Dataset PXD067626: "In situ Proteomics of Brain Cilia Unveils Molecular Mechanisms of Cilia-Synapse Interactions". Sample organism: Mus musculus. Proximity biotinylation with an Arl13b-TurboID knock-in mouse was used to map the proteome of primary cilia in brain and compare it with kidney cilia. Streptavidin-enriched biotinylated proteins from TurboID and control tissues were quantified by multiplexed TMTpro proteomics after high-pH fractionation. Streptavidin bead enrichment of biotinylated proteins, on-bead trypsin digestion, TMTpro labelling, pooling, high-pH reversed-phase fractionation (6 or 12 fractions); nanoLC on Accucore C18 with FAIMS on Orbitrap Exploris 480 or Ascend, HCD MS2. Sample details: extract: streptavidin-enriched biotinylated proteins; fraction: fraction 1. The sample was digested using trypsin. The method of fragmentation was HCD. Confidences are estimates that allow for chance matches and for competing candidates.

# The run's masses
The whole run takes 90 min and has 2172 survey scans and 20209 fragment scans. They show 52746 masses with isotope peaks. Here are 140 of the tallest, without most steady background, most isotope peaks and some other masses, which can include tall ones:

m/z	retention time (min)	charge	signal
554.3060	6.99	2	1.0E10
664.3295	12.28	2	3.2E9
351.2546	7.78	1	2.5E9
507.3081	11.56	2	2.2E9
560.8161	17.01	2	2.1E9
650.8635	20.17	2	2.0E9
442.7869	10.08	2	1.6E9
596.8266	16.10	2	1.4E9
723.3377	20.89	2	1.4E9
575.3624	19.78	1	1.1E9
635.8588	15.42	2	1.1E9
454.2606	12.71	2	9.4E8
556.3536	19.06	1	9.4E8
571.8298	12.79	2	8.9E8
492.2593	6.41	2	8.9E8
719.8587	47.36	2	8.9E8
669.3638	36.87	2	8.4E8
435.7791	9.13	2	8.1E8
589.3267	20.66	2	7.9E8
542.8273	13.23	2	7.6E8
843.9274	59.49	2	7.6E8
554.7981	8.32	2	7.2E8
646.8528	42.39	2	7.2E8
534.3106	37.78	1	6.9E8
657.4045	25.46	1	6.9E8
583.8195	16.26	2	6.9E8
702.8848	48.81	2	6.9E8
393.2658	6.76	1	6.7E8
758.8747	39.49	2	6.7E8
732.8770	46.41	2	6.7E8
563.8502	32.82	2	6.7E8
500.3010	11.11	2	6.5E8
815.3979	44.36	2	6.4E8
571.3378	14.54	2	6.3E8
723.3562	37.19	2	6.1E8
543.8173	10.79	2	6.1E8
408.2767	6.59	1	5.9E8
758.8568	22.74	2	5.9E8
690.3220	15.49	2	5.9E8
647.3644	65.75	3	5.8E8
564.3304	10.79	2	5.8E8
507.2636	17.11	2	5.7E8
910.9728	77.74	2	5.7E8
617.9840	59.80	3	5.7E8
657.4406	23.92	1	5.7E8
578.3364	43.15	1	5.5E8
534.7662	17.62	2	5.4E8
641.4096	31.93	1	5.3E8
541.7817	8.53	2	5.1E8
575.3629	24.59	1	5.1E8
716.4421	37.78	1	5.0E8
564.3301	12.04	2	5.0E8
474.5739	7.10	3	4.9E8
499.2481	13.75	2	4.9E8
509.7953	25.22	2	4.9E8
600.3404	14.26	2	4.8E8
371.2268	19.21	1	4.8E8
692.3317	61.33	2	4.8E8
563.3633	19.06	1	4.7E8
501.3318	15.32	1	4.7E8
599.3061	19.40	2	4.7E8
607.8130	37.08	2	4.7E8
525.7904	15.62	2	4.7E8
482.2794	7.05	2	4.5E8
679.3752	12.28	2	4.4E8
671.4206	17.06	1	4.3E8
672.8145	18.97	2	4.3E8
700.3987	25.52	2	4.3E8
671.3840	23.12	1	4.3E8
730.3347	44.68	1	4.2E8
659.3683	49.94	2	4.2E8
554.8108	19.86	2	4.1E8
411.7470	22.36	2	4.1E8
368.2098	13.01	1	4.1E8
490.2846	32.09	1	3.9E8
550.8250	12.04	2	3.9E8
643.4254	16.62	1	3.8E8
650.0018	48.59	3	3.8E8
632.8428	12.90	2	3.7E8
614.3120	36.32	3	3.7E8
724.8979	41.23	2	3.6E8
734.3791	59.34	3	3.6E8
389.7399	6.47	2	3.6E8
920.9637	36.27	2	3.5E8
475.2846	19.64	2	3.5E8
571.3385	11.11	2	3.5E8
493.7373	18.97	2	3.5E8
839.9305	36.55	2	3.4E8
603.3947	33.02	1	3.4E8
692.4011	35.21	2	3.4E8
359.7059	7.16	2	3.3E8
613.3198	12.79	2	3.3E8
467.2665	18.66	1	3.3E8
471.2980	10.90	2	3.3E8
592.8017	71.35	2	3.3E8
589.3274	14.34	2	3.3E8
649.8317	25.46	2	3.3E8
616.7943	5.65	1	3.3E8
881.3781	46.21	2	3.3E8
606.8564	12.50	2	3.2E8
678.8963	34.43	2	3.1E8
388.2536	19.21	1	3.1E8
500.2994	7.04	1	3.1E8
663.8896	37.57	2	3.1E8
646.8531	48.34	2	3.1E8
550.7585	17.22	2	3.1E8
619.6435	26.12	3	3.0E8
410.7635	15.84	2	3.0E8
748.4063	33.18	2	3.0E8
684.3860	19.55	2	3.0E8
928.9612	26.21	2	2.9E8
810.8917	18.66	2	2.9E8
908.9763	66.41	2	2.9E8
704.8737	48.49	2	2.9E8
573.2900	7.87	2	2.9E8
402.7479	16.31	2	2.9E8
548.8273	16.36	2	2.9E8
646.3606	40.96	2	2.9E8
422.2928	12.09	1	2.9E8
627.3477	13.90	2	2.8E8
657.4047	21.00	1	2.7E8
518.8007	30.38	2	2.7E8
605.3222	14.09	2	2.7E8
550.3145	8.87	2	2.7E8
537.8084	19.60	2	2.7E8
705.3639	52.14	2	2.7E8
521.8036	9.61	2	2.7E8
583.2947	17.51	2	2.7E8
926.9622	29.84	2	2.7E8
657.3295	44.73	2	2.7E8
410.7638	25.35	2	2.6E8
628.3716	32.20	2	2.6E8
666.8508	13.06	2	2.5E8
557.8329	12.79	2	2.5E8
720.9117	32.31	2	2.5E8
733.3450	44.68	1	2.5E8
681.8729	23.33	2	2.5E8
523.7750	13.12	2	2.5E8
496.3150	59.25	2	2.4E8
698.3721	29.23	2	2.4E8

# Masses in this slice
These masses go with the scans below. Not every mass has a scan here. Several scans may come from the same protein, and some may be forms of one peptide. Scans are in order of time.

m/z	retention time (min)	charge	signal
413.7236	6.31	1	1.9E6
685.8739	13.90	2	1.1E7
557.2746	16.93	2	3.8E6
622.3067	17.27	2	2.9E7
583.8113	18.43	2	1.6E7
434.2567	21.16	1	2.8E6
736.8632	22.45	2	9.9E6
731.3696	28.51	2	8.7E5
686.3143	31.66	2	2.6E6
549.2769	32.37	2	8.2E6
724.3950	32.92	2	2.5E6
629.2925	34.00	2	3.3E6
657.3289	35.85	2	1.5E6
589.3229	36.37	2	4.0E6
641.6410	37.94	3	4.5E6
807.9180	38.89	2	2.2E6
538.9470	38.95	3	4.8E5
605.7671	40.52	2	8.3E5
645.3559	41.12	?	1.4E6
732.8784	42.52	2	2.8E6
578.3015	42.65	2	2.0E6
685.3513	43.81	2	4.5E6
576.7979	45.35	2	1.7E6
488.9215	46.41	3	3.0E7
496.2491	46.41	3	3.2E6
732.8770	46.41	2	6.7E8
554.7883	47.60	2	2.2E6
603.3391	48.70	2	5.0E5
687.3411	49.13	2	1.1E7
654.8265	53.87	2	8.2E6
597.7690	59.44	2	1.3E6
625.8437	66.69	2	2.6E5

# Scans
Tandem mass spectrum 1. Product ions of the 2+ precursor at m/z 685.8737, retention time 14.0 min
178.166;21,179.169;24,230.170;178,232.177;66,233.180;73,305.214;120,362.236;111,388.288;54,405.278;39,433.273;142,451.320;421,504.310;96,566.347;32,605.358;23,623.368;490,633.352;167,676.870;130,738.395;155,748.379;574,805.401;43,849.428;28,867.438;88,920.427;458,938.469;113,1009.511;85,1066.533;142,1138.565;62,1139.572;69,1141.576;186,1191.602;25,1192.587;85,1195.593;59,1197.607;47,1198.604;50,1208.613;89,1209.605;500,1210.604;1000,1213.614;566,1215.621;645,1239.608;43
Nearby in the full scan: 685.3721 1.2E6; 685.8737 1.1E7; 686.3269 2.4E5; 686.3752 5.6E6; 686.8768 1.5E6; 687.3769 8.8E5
Peak annotations:
y1: 451.320
y2: 566.347
y3: 623.368
y4: 738.395
y5: 867.438
y6: 938.469
y7: 1009.511
b1: 362.236
b2: 433.273
b3: 504.310
b4: 633.352
b5: 748.379
b6: 805.401
b7: 920.427
y3-H2O: 605.358
y5-H2O: 849.428
a2: 405.278
precursor-H2O^2: 676.870
tag ion: 305.214
Proposed peptide: [+304.2071]-GAAEDGDK[+304.2071] [firm]
Protein: B-cell receptor-associated protein 31 (Bcap31, Q61335)

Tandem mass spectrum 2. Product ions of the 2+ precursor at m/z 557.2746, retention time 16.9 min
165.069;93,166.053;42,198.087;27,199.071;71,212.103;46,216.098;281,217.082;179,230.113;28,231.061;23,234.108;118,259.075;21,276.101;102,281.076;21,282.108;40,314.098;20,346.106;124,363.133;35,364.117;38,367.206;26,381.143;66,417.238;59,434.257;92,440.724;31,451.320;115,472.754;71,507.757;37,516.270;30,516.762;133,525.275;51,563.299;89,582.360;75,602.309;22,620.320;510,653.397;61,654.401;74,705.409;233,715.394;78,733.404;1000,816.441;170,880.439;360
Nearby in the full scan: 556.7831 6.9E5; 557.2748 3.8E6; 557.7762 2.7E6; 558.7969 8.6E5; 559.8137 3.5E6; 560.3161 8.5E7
Peak annotations:
y2: 234.108
y3: 381.143
b1: 434.257
b2: 563.299
b3: 620.320
b4: 733.404
b5: 880.439
y2-H2O: 216.098
y2-NH3: 217.082
y3-H2O: 363.133
y3-NH3: 364.117
b3-H2O: 602.309
b4-H2O: 715.394
b5-CH4SO: 816.441
a4: 705.409
precursor-CH4SO^2: 525.275
internal M[+15.9949]Q: 276.101
Proposed peptide: [+304.2071]-EEGLM[+15.9949]QS [firm]
Protein: Glutamate decarboxylase 2 (Gad2, P48320)

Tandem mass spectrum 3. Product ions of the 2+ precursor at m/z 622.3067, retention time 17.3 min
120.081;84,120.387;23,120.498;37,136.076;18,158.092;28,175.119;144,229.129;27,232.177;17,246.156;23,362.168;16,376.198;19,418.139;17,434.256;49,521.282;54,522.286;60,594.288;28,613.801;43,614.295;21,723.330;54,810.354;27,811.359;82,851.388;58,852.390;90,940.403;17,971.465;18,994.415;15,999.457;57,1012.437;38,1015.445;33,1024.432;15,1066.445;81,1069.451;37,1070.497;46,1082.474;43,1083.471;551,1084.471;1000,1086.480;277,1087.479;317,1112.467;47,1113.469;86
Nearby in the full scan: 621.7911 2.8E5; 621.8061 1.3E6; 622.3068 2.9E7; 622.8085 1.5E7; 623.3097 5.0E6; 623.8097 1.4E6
Peak annotations:
y1: 175.119
y2: 246.156
y4: 521.282
y6: 810.354
b1: 434.256
b2: 594.288
b3: 723.330
b4: 851.388
y1-NH3: 158.092
y2-NH3: 229.129
y3-NH3: 376.198
immonium F: 120.081
Proposed peptide: [+304.2071]-EC[+57.0215]EQFAR [firm]
Protein: Exocyst complex component 6B (Exoc6b, A6H5Z3)

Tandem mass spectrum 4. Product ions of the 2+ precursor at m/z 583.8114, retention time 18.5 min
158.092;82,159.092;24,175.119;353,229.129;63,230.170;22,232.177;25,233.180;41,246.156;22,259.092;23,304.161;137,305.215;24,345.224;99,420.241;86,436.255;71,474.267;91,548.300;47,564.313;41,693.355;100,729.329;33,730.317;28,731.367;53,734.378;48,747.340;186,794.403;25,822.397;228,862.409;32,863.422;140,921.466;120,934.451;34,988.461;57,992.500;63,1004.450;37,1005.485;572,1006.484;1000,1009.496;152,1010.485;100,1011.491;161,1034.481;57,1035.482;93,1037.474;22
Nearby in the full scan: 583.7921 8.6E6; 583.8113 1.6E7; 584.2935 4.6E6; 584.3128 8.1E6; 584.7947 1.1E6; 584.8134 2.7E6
Peak annotations:
y1: 175.119
y2: 246.156
y3: 345.224
y4: 474.267
y6: 731.367
b1: 436.255
b2: 564.313
b3: 693.355
b4: 822.397
b5: 921.466
b6: 992.500
y1-NH3: 158.092
y2-NH3: 229.129
a4: 794.403
tag ion: 305.215
Proposed peptide: [+304.2071]-MQEEVAR [firm]
Protein: Plectin (Plec, Q9QXS1)

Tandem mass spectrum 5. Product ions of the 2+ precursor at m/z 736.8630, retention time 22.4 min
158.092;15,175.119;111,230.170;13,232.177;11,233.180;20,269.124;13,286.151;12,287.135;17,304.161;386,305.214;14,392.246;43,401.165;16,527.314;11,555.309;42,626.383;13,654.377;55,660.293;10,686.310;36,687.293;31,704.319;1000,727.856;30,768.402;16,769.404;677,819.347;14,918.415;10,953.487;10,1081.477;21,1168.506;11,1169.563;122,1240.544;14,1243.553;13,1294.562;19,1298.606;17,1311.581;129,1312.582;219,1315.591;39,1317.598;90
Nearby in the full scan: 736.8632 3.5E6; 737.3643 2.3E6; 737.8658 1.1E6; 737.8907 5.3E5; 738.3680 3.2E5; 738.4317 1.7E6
Peak annotations:
y1: 175.119
y2: 304.161
y6: 704.319
y7: 819.347
y8: 918.415
y9: 1081.477
b1: 392.246
b2: 555.309
b3: 654.377
b4: 769.404
b6: 953.487
b8: 1169.563
b9: 1298.606
y1-NH3: 158.092
y2-H2O: 286.151
y2-NH3: 287.135
y6-H2O: 686.310
y6-NH3: 687.293
a2: 527.314
a3: 626.383
precursor-H2O^2: 727.856
internal DPST: 401.165
tag ion: 305.214
Proposed peptide: [+304.2071]-SYVDPSTDER [firm]
Protein: Plectin (Plec, Q9QXS1)

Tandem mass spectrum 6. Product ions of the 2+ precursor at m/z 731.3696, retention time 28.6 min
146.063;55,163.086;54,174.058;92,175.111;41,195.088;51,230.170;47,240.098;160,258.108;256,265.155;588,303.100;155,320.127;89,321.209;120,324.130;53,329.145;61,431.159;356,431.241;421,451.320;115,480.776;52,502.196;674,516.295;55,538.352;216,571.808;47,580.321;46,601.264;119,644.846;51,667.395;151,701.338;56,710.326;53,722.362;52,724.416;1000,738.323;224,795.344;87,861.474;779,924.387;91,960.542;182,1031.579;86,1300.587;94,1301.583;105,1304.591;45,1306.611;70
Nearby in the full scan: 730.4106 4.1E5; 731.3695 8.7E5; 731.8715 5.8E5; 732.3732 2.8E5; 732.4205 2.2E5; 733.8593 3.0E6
Peak annotations:
y1: 451.320
y2: 538.352
y3: 667.395
y4: 724.416
y5: 861.474
y5^2: 431.241
y6: 960.542
y6^2: 480.776
y7: 1031.579
y7^2: 516.295
y8^2: 580.321
y9^2: 644.846
b1: 174.058
b2: 303.100
b3: 431.159
b4: 502.196
b5: 601.264
b6: 738.323
b7: 795.344
b8: 924.387
y8-NH3^2: 571.808
a1: 146.063
a6: 710.326
precursor-H2O^2: 722.362
internal HG: 195.088
internal EQ-H2O: 240.098
internal EQ: 258.108
internal HGE: 324.130
internal EQA: 329.145
Proposed peptide: [+42.0106]-MEQAVHGESK[+304.2071] [firm]
Protein: Sterol-4-alpha-carboxylate 3-dehydrogenase, decarboxylating (Nsdhl, Q9R1J0)

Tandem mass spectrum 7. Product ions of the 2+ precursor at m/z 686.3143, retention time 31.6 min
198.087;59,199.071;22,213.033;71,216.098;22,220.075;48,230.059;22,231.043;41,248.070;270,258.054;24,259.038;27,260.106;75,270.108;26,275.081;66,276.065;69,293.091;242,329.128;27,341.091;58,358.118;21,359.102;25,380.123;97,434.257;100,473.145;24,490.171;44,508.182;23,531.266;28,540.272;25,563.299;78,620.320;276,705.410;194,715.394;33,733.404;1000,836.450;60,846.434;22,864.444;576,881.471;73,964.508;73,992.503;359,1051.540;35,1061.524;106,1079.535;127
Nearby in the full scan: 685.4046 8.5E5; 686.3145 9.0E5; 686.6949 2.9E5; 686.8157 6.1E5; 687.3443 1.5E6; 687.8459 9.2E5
Relative to scan 2, the neutral mass is about 258.08 Da heavier. The peaks in common include scan 2's b1, b2, b3 and b4.
Peak annotations:
y2: 293.091
y3: 380.123
y4: 508.182
b1: 434.257
b2: 563.299
b3: 620.320
b4: 733.404
b5: 864.444
b6: 992.503
b7: 1079.535
y2-H2O: 275.081
y2-NH3: 276.065
y4-H2O: 490.171
b4-H2O: 715.394
b5-H2O: 846.434
b7-H2O: 1061.524
a4: 705.410
a5: 836.450
a6: 964.508
a7: 1051.540
internal QS-H2O: 198.087
internal QS: 216.098
internal SC[+57.0215]-CO: 220.075
internal SC[+57.0215]-H2O: 230.059
internal SC[+57.0215]: 248.070
internal MQ: 260.106
Proposed peptide: [+304.2071]-EEGLMQSC[+57.0215]N [firm]
Protein: Glutamate decarboxylase 2 (Gad2, P48320)

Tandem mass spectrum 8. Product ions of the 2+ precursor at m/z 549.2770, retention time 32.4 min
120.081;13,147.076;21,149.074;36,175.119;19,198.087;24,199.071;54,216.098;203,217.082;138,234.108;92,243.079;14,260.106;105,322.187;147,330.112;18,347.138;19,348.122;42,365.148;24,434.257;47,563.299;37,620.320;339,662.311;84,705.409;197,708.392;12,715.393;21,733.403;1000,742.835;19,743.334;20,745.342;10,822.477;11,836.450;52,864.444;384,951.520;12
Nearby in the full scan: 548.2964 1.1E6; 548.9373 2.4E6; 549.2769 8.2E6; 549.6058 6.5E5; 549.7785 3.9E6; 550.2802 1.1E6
Compared with scan 2, the neutral mass is about 16.00 Da lighter. Shared peaks include that scan's b1, b2, b3, b4 and y2. Shifted by that mass: scan 2's b5 to 864.444, y3 to 365.148.
Peak annotations:
y2: 234.108
y3: 365.148
b1: 434.257
b2: 563.299
b3: 620.320
b4: 733.403
b5: 864.444
y2-H2O: 216.098
y2-NH3: 217.082
y3-H2O: 347.138
y3-NH3: 348.122
b4-H2O: 715.393
a4: 705.409
a5: 836.450
internal MQ: 260.106
Proposed peptide: [+304.2071]-EEGLMQS [firm]
Protein: Glutamate decarboxylase 2 (Gad2, P48320)

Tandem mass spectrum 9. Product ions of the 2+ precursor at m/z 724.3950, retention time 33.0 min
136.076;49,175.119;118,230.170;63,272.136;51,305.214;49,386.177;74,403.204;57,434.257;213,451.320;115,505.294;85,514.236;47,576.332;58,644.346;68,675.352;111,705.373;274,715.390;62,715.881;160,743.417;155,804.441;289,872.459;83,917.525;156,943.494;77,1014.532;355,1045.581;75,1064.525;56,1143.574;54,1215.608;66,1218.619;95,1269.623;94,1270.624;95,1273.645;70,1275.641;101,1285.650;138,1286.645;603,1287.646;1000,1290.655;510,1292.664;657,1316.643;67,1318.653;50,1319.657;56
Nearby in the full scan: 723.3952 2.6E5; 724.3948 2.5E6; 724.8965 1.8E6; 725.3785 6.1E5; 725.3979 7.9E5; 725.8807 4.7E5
Peak annotations:
y1: 175.119
y3: 403.204
y5: 644.346
y6: 743.417
y7: 872.459
y8: 943.494
y9: 1014.532
b1: 434.257
b2: 505.294
b3: 576.332
b4: 705.373
b5: 804.441
b6: 917.525
b7: 1045.581
y2-NH3: 272.136
y3-NH3: 386.177
y4-NH3: 514.236
precursor-H2O^2: 715.390
precursor-NH3^2: 715.881
tag ion: 305.214
Proposed peptide: [+304.2071]-EAAEVLQNNR [firm]
Protein: NEDD8-conjugating enzyme Ubc12 (Ube2m, P61082)

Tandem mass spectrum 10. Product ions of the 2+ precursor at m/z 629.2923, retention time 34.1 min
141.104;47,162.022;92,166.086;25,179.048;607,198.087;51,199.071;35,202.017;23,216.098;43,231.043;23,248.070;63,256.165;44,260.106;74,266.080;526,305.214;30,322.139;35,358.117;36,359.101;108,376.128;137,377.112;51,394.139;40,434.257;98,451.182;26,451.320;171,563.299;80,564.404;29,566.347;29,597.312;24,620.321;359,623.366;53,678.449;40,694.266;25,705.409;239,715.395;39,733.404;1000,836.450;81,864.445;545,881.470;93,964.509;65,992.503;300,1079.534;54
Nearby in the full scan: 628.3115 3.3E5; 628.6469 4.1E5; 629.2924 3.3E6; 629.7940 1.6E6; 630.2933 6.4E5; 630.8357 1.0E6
Against scan 7, the neutral mass is about 114.04 Da lighter. Recurring here: that scan's b1, b2, b3, b4, b5, b6 and b7. Moved by the same mass: scan 7's y2 to 179.048 (y1 here), y3 to 266.080 (y2 here), y4 to 394.139 (y3 here).
Peak annotations:
y1: 179.048
y2: 266.080
y3: 394.139
b1: 434.257
b2: 563.299
b3: 620.321
b4: 733.404
b5: 864.445
b6: 992.503
b7: 1079.534
y2-H2O: 248.070
y3-H2O: 376.128
y3-NH3: 377.112
b4-H2O: 715.395
a4: 705.409
a5: 836.450
a6: 964.509
internal QS-H2O: 198.087
internal QS: 216.098
internal MQ: 260.106
tag ion: 305.214
Proposed peptide: [+304.2071]-EEGLMQSC[+57.0215] [firm]
Protein: Glutamate decarboxylase 2 (Gad2, P48320)

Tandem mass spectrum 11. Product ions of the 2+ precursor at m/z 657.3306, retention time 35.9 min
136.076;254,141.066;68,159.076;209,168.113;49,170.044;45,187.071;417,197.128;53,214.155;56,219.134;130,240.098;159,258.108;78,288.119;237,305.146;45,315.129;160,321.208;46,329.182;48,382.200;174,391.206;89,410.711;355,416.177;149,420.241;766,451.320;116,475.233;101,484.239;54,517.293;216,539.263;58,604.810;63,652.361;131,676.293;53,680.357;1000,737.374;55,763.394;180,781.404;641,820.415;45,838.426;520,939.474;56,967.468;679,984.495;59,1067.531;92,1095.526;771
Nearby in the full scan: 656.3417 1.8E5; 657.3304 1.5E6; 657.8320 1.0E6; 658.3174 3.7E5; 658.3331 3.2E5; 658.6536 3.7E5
Peak annotations:
y2: 219.134
b1: 420.241
b2: 517.293
b3: 680.357
b4: 781.404
b5: 838.426
b6: 967.468
b7: 1095.526
y3-H2O: 329.182
b4-H2O: 763.394
b5-H2O: 820.415
a3: 652.361
a6: 939.474
a7: 1067.531
internal TG-H2O: 141.066
internal TG: 159.076
internal GE: 187.071
internal EQ-H2O: 240.098
internal EQ: 258.108
internal TGE: 288.119
internal GEQ: 315.129
internal TGEQ: 416.177
internal PYTGEQ: 676.293
immonium Y: 136.076
Proposed peptide: [+304.2071]-DPYTGEQIS [firm]
Protein: Plectin (Plec, Q9QXS1) (or a close relative)

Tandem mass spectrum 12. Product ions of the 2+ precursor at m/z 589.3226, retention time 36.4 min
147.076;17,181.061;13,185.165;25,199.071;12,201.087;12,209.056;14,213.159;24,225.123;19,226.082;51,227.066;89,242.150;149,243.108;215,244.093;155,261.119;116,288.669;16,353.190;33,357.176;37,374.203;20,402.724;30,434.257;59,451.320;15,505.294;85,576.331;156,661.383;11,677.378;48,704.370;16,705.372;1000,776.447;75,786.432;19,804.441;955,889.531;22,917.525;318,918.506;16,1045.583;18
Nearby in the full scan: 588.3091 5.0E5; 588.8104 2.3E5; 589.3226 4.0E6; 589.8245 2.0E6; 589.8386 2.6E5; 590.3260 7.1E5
Against scan 9, this peptide measures about 270.14 Da lighter. Shared peaks include that scan's b1, b2, b3, b4, b5, b6 and b7. Shifted by that mass: that scan's y5 to 374.203 (y3 here).
Peak annotations:
y2: 261.119
y3: 374.203
b1: 434.257
b2: 505.294
b3: 576.331
b4: 705.372
b5: 804.441
b6: 917.525
b7: 1045.583
y2-H2O: 243.108
y2-NH3: 244.093
y3-NH3: 357.176
b5-H2O: 786.432
a4: 677.378
a5: 776.447
a6: 889.531
internal VL-CO: 185.165
internal AE: 201.087
internal VL: 213.159
internal LQ: 242.150
Proposed peptide: [+304.2071]-EAAEVLQN [firm]
Protein: NEDD8-conjugating enzyme Ubc12 (Ube2m, P61082)

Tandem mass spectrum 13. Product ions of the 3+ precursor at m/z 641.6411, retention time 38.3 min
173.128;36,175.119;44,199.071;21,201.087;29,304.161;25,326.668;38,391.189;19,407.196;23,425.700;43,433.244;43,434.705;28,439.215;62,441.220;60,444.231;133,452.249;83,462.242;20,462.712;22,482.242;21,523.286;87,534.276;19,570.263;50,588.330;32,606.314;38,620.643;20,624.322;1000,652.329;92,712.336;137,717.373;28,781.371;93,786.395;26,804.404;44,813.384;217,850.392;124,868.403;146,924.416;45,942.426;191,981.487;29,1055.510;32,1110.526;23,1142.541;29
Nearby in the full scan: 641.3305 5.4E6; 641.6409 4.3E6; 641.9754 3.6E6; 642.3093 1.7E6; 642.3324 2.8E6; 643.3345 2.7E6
Peak annotations:
y1: 175.119
y2: 304.161
y3: 441.220
y4: 570.263
y6: 712.336
y7: 813.384
y7^2: 407.196
y8: 942.426
y9: 1055.510
y10: 1142.541
b1: 452.249
b2: 523.286
b3: 652.329
b4: 781.371
b5: 868.403
b6: 981.487
b7: 1110.526
y8-H2O: 924.416
y8-H2O^2: 462.712
b3-CH4SO: 588.330
b4-CH4SO: 717.373
b5-CH4SO: 804.404
b5-H2O: 850.392
internal AE: 201.087
Proposed peptide: [+304.2071]-M[+15.9949]AEESLETAAEHER [firm]
Protein: Exocyst complex component 6B (Exoc6b, A6H5Z3)

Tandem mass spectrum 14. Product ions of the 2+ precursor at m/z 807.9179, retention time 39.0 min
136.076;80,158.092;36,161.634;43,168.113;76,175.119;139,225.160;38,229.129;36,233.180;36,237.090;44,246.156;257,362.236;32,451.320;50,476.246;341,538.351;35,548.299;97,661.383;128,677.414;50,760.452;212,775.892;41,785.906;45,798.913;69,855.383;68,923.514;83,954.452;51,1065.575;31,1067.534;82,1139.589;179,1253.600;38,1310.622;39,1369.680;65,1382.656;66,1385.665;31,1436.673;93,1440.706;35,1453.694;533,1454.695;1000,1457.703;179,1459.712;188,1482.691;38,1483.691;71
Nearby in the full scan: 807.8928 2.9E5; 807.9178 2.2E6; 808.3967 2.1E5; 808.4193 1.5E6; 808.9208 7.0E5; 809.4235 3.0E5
Peak annotations:
y1: 175.119
y2: 246.156
y4: 476.246
y7: 855.383
y8: 954.452
y9: 1067.534
y11: 1253.600
b1: 362.236
b3: 548.299
b4: 661.383
b5: 760.452
b6: 923.514
b8: 1139.589
b10: 1369.680
b11: 1440.706
y1-NH3: 158.092
y2-NH3: 229.129
precursor-H2O^2: 798.913
immonium Y: 136.076
Proposed peptide: [+304.2071]-GGELVYTDTEAR [firm]
Protein: Plectin (Plec, Q9QXS1)

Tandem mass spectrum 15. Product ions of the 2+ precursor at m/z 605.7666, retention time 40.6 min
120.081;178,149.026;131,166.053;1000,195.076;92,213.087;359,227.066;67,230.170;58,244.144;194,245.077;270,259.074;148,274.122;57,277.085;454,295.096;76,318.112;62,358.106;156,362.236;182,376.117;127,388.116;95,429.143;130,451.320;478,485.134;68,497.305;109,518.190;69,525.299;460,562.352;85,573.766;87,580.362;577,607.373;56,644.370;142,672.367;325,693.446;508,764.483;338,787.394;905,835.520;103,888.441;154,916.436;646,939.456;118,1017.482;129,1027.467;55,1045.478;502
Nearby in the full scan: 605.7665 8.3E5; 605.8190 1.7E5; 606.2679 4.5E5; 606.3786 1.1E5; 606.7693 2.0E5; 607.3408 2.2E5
Peak annotations:
y1: 166.053
y2: 295.096
b1: 362.236
b2: 525.299
b3: 672.367
b4: 787.394
b5: 916.436
b6: 1045.478
y2-H2O: 277.085
b6-H2O: 1027.467
a2: 497.305
a3: 644.370
a5: 888.441
a6: 1017.482
precursor-CH4SO^2: 573.766
internal DE-H2O: 227.066
internal DE: 245.077
immonium F: 120.081
Proposed peptide: [+304.2071]-GYFDEEM[+15.9949] [firm]
Protein: Plectin (Plec, Q9QXS1) (or a close relative)

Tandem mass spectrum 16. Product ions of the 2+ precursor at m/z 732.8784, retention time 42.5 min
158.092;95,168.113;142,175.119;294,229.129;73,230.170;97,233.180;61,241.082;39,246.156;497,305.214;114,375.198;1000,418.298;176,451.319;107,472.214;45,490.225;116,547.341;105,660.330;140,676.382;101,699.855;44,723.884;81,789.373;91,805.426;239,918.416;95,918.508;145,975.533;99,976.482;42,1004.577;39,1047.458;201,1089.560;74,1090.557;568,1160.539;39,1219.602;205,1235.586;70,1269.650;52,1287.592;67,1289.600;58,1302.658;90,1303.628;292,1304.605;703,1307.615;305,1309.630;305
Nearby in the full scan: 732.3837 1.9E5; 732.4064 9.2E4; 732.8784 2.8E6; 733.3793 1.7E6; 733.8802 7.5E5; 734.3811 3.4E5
Peak annotations:
y1: 175.119
y2: 246.156
y3: 375.198
y4: 490.225
y6: 660.330
y7: 789.373
y8: 918.416
y9: 1047.458
b1: 418.298
b2: 547.341
b3: 676.382
b4: 805.426
b5: 918.508
b6: 975.533
b7: 1090.557
b8: 1219.602
y1-NH3: 158.092
y2-NH3: 229.129
y4-H2O: 472.214
tag ion: 305.214
Proposed peptide: [+304.2071]-IEEELGDEAR [firm]
Protein: Gamma-enolase (Eno2, P17183)

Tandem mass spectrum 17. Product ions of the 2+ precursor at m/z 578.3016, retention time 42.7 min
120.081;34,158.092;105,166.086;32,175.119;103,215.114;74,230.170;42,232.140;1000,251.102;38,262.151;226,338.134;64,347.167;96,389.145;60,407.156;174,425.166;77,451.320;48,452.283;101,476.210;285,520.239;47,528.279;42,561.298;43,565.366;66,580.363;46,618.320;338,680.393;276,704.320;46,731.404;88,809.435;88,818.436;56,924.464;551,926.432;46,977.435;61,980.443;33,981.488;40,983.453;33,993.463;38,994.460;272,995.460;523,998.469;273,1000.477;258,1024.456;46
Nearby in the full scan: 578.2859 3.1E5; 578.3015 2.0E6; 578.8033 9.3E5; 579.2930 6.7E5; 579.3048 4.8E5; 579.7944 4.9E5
Peak annotations:
y1: 175.119
y2: 232.140
y3: 347.167
y4: 476.210
y6: 704.320
b1: 452.283
b2: 565.366
b3: 680.393
b4: 809.435
b5: 924.464
b6: 981.488
y1-NH3: 158.092
y2-NH3: 215.114
immonium F: 120.081
Proposed peptide: [+304.2071]-FLDEDGR [firm]
Protein: Cytochrome P450 2S1 (Cyp2s1, Q9DBX6)

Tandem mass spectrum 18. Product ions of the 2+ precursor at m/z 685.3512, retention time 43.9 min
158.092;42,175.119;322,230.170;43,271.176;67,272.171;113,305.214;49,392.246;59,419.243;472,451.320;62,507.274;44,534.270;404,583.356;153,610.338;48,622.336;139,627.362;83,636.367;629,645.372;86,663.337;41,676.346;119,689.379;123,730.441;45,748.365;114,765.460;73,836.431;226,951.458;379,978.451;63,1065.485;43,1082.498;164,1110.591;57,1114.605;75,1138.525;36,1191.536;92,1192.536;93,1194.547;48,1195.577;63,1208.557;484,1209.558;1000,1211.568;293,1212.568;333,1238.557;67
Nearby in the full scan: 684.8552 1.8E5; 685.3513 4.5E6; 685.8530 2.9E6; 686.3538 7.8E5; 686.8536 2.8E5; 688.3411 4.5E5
Peak annotations:
y1: 175.119
y3: 419.243
y4: 534.270
y6: 748.365
y8: 978.451
b1: 392.246
b3: 622.336
b5: 836.431
b6: 951.458
b7: 1082.498
b8: 1195.577
y1-NH3: 158.092
y2-NH3: 271.176
precursor-H2O^2: 676.346
tag ion: 305.214
Proposed peptide: [+304.2071]-STEVDDMIR [firm]
Protein: Exocyst complex component 6B (Exoc6b, A6H5Z3)

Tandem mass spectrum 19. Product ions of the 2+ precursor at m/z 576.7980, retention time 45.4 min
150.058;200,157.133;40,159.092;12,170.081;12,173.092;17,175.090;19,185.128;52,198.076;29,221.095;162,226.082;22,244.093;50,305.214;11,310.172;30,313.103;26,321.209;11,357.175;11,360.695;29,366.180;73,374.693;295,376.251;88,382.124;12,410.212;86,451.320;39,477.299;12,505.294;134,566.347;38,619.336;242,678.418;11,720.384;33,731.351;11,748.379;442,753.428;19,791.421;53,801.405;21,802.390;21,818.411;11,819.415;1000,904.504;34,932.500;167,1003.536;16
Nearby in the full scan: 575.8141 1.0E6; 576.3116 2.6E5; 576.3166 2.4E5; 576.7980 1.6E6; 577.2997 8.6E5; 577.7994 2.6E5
Peak annotations:
y1: 150.058
y2: 221.095
b1: 376.251
b2: 505.294
b3: 619.336
b4: 748.379
b5: 819.415
b6: 932.500
b7: 1003.536
b4-NH3: 731.351
b5-H2O: 801.405
b5-NH3: 802.390
a2: 477.299
a4: 720.384
a5: 791.421
a6: 904.504
internal AL-CO: 157.133
internal AL: 185.128
internal EN-H2O: 226.082
internal EN: 244.093
tag ion: 305.214
Proposed peptide: [+304.2071]-AENEALAM [firm]
Protein: B-cell receptor-associated protein 31 (Bcap31, Q61335)

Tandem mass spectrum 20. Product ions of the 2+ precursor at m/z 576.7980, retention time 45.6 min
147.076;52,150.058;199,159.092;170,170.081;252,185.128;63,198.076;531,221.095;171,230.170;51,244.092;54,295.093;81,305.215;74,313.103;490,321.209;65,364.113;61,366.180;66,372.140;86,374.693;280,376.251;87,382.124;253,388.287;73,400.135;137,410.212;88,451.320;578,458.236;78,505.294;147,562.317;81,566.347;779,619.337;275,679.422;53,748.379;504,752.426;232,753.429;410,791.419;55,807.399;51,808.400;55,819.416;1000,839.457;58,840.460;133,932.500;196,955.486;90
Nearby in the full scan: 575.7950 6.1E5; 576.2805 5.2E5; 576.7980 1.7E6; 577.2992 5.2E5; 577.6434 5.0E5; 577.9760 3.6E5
The same precursor as scan 19 and at about the same time. Shared peaks include that scan's b1, b2, b3, b4, b5, b6, y1 and y2.
Peak annotations:
y1: 150.058
y2: 221.095
b1: 376.251
b2: 505.294
b3: 619.337
b4: 748.379
b5: 819.416
b6: 932.500
a5: 791.419
tag ion: 305.215
Proposed peptide: [+304.2071]-AENEALAM [firm]
Protein: B-cell receptor-associated protein 31 (Bcap31, Q61335)

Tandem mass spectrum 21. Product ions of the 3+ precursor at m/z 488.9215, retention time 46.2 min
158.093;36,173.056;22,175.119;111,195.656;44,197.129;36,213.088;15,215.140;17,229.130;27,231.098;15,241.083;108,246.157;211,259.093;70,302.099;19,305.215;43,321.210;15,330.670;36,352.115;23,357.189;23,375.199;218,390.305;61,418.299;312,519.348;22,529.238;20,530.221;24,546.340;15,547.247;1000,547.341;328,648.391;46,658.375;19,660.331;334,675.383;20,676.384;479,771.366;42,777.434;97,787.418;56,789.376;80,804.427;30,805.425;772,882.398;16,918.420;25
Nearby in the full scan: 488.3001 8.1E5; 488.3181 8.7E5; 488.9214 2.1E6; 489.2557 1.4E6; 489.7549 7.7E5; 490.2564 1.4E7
Same neutral mass as scan 16, in a different charge state, but 4 min later. Shared peaks include that scan's b3, b4, y1, y2, y3, y6, y7 and y8.
Peak annotations:
y1: 175.119
y2: 246.157
y3: 375.199
y5: 547.247
y6: 660.331
y6^2: 330.670
y7: 789.376
y8: 918.420
b1: 418.299
b2: 547.341
b3: 676.384
b4: 805.425
y1-NH3: 158.093
y2-NH3: 229.130
y3-H2O: 357.189
y5-H2O: 529.238
y5-NH3: 530.221
y7-H2O: 771.366
b3-H2O: 658.375
b4-H2O: 787.418
a1: 390.305
a2: 519.348
a3: 648.391
a4: 777.434
internal GD: 173.056
internal EE-CO: 231.098
internal EE-H2O: 241.083
internal EE: 259.093
internal GDE: 302.099
tag ion: 305.215
Proposed peptide: [+304.2071]-IEEELGDEAR [firm]
Protein: Gamma-enolase (Eno2, P17183)

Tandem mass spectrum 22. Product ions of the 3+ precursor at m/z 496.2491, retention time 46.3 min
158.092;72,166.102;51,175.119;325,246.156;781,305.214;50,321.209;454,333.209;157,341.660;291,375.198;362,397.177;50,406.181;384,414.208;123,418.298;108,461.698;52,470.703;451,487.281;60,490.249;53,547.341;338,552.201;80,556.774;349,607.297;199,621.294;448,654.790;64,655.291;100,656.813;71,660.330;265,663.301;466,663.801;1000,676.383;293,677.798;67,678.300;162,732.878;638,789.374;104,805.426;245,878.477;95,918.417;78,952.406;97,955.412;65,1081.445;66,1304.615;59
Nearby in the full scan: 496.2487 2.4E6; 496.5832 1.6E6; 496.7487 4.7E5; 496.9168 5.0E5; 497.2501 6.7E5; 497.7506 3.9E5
Relative to scan 21, the neutral mass is about 21.98 Da heavier. Shared peaks include that scan's b1, b2, b3, y1, y2, y3 and y6.
Peak annotations:
y1: 175.119
y2: 246.156
y3: 375.198
y6: 660.330
y7^2: 406.181
y8^2: 470.703
b1: 418.298
b2: 547.341
b3: 676.383
y1-NH3: 158.092
y7-H2O^2: 397.177
y8-H2O^2: 461.698
precursor-H2O^3: 490.249
tag ion: 305.214
Proposed peptide: [+304.2071]-IEEELGDEAR with a sodium ion in place of a proton (+21.982 Da); the site is not settled [good]
Protein: Gamma-enolase (Eno2, P17183)

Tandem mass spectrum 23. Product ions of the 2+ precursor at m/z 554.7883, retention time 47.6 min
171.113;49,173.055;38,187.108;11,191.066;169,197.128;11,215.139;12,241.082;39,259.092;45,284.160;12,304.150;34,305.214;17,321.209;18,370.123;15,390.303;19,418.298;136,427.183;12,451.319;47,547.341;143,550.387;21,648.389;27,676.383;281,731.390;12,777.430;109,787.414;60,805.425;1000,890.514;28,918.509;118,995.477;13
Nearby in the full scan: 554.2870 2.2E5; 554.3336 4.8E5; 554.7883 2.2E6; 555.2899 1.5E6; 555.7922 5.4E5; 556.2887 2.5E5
Against scan 16, the neutral mass is about 356.18 Da lighter. The peaks in common include scan 16's b1, b2, b3, b4 and b5. Shifted by that mass: scan 16's y6 to 304.150 (y3 here).
Peak annotations:
y2: 191.066
y3: 304.150
b1: 418.298
b2: 547.341
b3: 676.383
b4: 805.425
b5: 918.509
y2-H2O: 173.055
b4-H2O: 787.414
a1: 390.303
a3: 648.389
a4: 777.430
a5: 890.514
internal LG: 171.113
internal EE-H2O: 241.082
internal EE: 259.092
tag ion: 305.214
Proposed peptide: [+304.2071]-IEEELGD [good]
Protein: Gamma-enolase (Eno2, P17183)

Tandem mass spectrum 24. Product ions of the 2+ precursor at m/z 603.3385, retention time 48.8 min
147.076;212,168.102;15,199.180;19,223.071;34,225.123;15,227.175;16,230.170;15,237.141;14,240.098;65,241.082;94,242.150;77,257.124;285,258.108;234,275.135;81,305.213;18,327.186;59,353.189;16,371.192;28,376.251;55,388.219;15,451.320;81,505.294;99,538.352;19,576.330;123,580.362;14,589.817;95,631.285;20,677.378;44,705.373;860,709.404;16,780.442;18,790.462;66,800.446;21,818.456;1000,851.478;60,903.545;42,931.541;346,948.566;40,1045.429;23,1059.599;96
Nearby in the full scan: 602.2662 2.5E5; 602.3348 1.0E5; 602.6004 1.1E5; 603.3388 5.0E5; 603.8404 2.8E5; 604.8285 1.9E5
Peak annotations:
y1: 147.076
y2: 275.135
y3: 388.219
b1: 376.251
b2: 505.294
b3: 576.330
b4: 705.373
b5: 818.456
b6: 931.541
b7: 1059.599
y2-H2O: 257.124
y2-NH3: 258.108
y3-NH3: 371.192
b5-H2O: 800.446
a4: 677.378
a5: 790.462
a6: 903.545
internal LL-CO: 199.180
internal LL: 227.175
internal LQ: 242.150
tag ion: 305.213
Proposed peptide: [+304.2071]-AEAELLQQ [firm]
Protein: Plectin (Plec, Q9QXS1)

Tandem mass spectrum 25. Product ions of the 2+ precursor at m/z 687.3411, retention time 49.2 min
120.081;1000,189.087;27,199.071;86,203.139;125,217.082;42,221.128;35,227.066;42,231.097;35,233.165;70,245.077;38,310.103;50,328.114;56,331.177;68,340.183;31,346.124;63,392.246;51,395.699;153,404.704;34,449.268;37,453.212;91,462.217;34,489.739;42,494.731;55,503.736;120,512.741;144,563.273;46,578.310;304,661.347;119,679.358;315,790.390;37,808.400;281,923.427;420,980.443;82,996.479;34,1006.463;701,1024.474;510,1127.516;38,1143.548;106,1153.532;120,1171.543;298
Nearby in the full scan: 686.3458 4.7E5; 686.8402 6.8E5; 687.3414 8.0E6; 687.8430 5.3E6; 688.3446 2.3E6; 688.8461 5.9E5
Peak annotations:
y2: 203.139
b1: 392.246
b2: 449.268
b3: 578.310
b4: 679.358
b5: 808.400
b6: 923.427
b7: 1024.474
b8: 1171.543
b4-H2O: 661.347
b5-H2O: 790.390
b7-H2O: 1006.463
b8-H2O: 1153.532
a7: 996.479
a8: 1143.548
internal DT-CO: 189.087
internal DT-H2O: 199.071
internal DT: 217.082
internal ED-H2O: 227.066
internal ET: 231.097
internal ED: 245.077
internal TED-H2O: 328.114
internal TED: 346.124
immonium F: 120.081
Proposed peptide: [+304.2071]-SGETEDTFIA [firm]
Protein: Gamma-enolase (Eno2, P17183) (or a close relative)

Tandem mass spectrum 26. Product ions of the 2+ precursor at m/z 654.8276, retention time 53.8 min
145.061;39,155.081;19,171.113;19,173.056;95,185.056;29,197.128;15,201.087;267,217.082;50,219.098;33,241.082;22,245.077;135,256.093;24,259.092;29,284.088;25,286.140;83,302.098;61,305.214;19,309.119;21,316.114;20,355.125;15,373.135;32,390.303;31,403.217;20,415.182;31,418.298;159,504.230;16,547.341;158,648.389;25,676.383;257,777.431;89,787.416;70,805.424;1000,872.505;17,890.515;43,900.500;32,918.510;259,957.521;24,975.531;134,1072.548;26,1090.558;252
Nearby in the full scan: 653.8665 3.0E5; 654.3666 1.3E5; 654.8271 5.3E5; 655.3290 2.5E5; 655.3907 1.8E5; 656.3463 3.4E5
Against scan 16, this peptide measures about 156.10 Da lighter. Recurring here: scan 16's b1, b2, b3, b4, b5, b6 and b7. Moved by the same mass: scan 16's y3 to 219.098 (y2 here), y6 to 504.230 (y5 here).
Peak annotations:
y2: 219.098
y5: 504.230
b1: 418.298
b2: 547.341
b3: 676.383
b4: 805.424
b5: 918.510
b6: 975.531
b7: 1090.558
y2-H2O: 201.087
y3-H2O: 316.114
y4-H2O: 373.135
b4-H2O: 787.416
b5-H2O: 900.500
b6-H2O: 957.521
b7-H2O: 1072.548
a1: 390.303
a3: 648.389
a4: 777.431
a5: 890.515
internal GD-CO: 145.061
internal LG: 171.113
internal GD: 173.056
internal DE-CO: 217.082
internal EE-H2O: 241.082
internal DE: 245.077
internal EE: 259.092
internal GDE-H2O: 284.088
internal LGD: 286.140
internal GDE: 302.098
internal ELGD: 415.182
tag ion: 305.214
Proposed peptide: [+304.2071]-IEEELGDEA [firm]
Protein: Gamma-enolase (Eno2, P17183)

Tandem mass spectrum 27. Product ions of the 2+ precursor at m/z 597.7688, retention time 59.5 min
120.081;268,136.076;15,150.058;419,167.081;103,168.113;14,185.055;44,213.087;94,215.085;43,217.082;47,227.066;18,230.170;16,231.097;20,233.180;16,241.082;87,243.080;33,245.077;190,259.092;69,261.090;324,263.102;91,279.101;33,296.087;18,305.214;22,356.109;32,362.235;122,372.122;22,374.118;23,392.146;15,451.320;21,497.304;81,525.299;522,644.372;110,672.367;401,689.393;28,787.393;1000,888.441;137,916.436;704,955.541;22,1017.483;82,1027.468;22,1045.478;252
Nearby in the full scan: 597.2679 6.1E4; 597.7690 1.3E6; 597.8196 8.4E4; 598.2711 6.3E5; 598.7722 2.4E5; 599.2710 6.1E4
Compared with scan 15, this peptide measures about 16.00 Da lighter. Recurring here: scan 15's b1, b2, b3, b4, b5 and b6. Shifted by that mass: scan 15's y1 to 150.058, y2 to 279.101.
Peak annotations:
y1: 150.058
y2: 279.101
b1: 362.235
b2: 525.299
b3: 672.367
b4: 787.393
b5: 916.436
b6: 1045.478
y2-H2O: 261.090
b6-H2O: 1027.468
a2: 497.304
a3: 644.372
a5: 888.441
a6: 1017.483
internal DE-CO: 217.082
internal DE-H2O: 227.066
internal EE-CO: 231.097
internal EE-H2O: 241.082
internal DE: 245.077
internal EE: 259.092
internal FD: 263.102
internal DEE-H2O: 356.109
internal DEE: 374.118
internal FDE: 392.146
immonium F: 120.081
immonium Y: 136.076
tag ion: 305.214
Proposed peptide: [+304.2071]-GYFDEEM [firm]
Protein: Plectin (Plec, Q9QXS1) (or a close relative)

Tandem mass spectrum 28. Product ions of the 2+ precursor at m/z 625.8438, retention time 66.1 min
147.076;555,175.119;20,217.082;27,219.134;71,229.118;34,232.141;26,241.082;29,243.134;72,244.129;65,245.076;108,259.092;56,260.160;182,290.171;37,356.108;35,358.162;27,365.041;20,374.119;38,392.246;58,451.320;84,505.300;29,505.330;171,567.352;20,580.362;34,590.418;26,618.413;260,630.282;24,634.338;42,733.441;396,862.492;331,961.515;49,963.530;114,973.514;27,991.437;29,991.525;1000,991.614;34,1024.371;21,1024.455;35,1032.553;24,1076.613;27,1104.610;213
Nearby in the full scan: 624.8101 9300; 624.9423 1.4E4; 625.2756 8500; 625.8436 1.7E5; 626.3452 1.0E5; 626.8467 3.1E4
Peak annotations:
y1: 147.076
y2: 260.160
b1: 392.246
b2: 505.330
b3: 618.413
b4: 733.441
b6: 991.525
b7: 1104.610
y2-NH3: 243.134
b6-H2O: 973.514
a3: 590.418
a6: 963.530
a7: 1076.613
internal DE-CO: 217.082
internal LD: 229.118
internal EE-H2O: 241.082
internal DE: 245.076
internal EE: 259.092
internal DEE-H2O: 356.108
internal LDE: 358.162
internal DEE: 374.119
Proposed peptide: [+304.2071]-SILDEELQ [firm]
Protein: Plectin (Plec, Q9QXS1)

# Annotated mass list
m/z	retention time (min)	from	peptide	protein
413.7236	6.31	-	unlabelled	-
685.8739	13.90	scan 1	[+304.2071]-GAAEDGDK[+304.2071]	Bcap31
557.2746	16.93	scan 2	[+304.2071]-EEGLM[+15.9949]QS	Gad2
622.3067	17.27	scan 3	[+304.2071]-EC[+57.0215]EQFAR	Exoc6b
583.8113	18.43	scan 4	[+304.2071]-MQEEVAR	Plec
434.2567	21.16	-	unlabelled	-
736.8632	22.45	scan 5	[+304.2071]-SYVDPSTDER	Plec
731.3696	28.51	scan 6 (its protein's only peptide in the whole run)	[+42.0106]-MEQAVHGESK[+304.2071]	Nsdhl (rests on one peptide)
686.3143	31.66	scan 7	[+304.2071]-EEGLMQSC[+57.0215]N	Gad2
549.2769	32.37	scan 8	[+304.2071]-EEGLMQS	Gad2
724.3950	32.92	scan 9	[+304.2071]-EAAEVLQNNR	Ube2m
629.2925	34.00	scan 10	[+304.2071]-EEGLMQSC[+57.0215]	Gad2
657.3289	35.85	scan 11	[+304.2071]-DPYTGEQIS	Plec (or a close relative)
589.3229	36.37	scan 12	[+304.2071]-EAAEVLQN	Ube2m
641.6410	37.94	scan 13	[+304.2071]-M[+15.9949]AEESLETAAEHER	Exoc6b
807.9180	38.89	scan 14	[+304.2071]-GGELVYTDTEAR	Plec
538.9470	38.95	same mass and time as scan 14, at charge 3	[+304.2071]-GGELVYTDTEAR	Plec
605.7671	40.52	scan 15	[+304.2071]-GYFDEEM[+15.9949]	Plec (or a close relative)
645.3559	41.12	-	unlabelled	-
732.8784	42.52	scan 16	[+304.2071]-IEEELGDEAR	Eno2
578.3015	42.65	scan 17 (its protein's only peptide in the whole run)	[+304.2071]-FLDEDGR	Cyp2s1 (rests on one peptide)
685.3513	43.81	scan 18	[+304.2071]-STEVDDMIR	Exoc6b
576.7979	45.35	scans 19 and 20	[+304.2071]-AENEALAM	Bcap31
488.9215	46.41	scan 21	[+304.2071]-IEEELGDEAR	Eno2
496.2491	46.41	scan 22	[+304.2071]-IEEELGDEAR plus a sodium ion in place of a proton (+21.982 Da), site not determined	Eno2
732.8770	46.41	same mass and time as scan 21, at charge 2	[+304.2071]-IEEELGDEAR	Eno2
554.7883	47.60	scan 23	[+304.2071]-IEEELGD	Eno2
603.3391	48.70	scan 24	[+304.2071]-AEAELLQQ	Plec
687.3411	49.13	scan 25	[+304.2071]-SGETEDTFIA	Eno2 (or a close relative)
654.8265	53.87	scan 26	[+304.2071]-IEEELGDEA	Eno2
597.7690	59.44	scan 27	[+304.2071]-GYFDEEM	Plec (or a close relative)
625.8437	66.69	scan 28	[+304.2071]-SILDEELQ	Plec

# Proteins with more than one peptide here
- Scans 1, 19 and 20: 2 peptides of B-cell receptor-associated protein 31 (Bcap31, Q61335). These scans cover residues 160-167 and 204-211 of its 245 residues.
- Scans 2, 7, 8 and 10: 3 peptides of Glutamate decarboxylase 2 (Gad2, P48320). These scans cover residues 411-419 of its 585 residues.
- Scans 3, 13 and 18: 3 peptides of Exocyst complex component 6B (Exoc6b, A6H5Z3). These scans cover residues 6-19, 518-526 and 704-710 of its 810 residues.
- Scans 4, 5, 11, 14, 15, 24, 27 and 28: 7 peptides of Plectin (Plec, Q9QXS1). These scans cover residues 1542-1548, 2348-2355, 2472-2479, 2923-2931, 2977-2983, 3035-3046 and 3989-3998 of its 4691 residues. 2 of the peptides could also come from a close relative.
- Scans 9 and 12: 2 peptides of NEDD8-conjugating enzyme Ubc12 (Ube2m, P61082). These scans cover residues 148-157 of its 183 residues.
- Scans 16, 21, 22, 23, 25 and 26: 4 peptides of Gamma-enolase (Eno2, P17183). These scans cover residues 373-382 and 413-422 of its 434 residues. 1 of the peptides could also come from a close relative.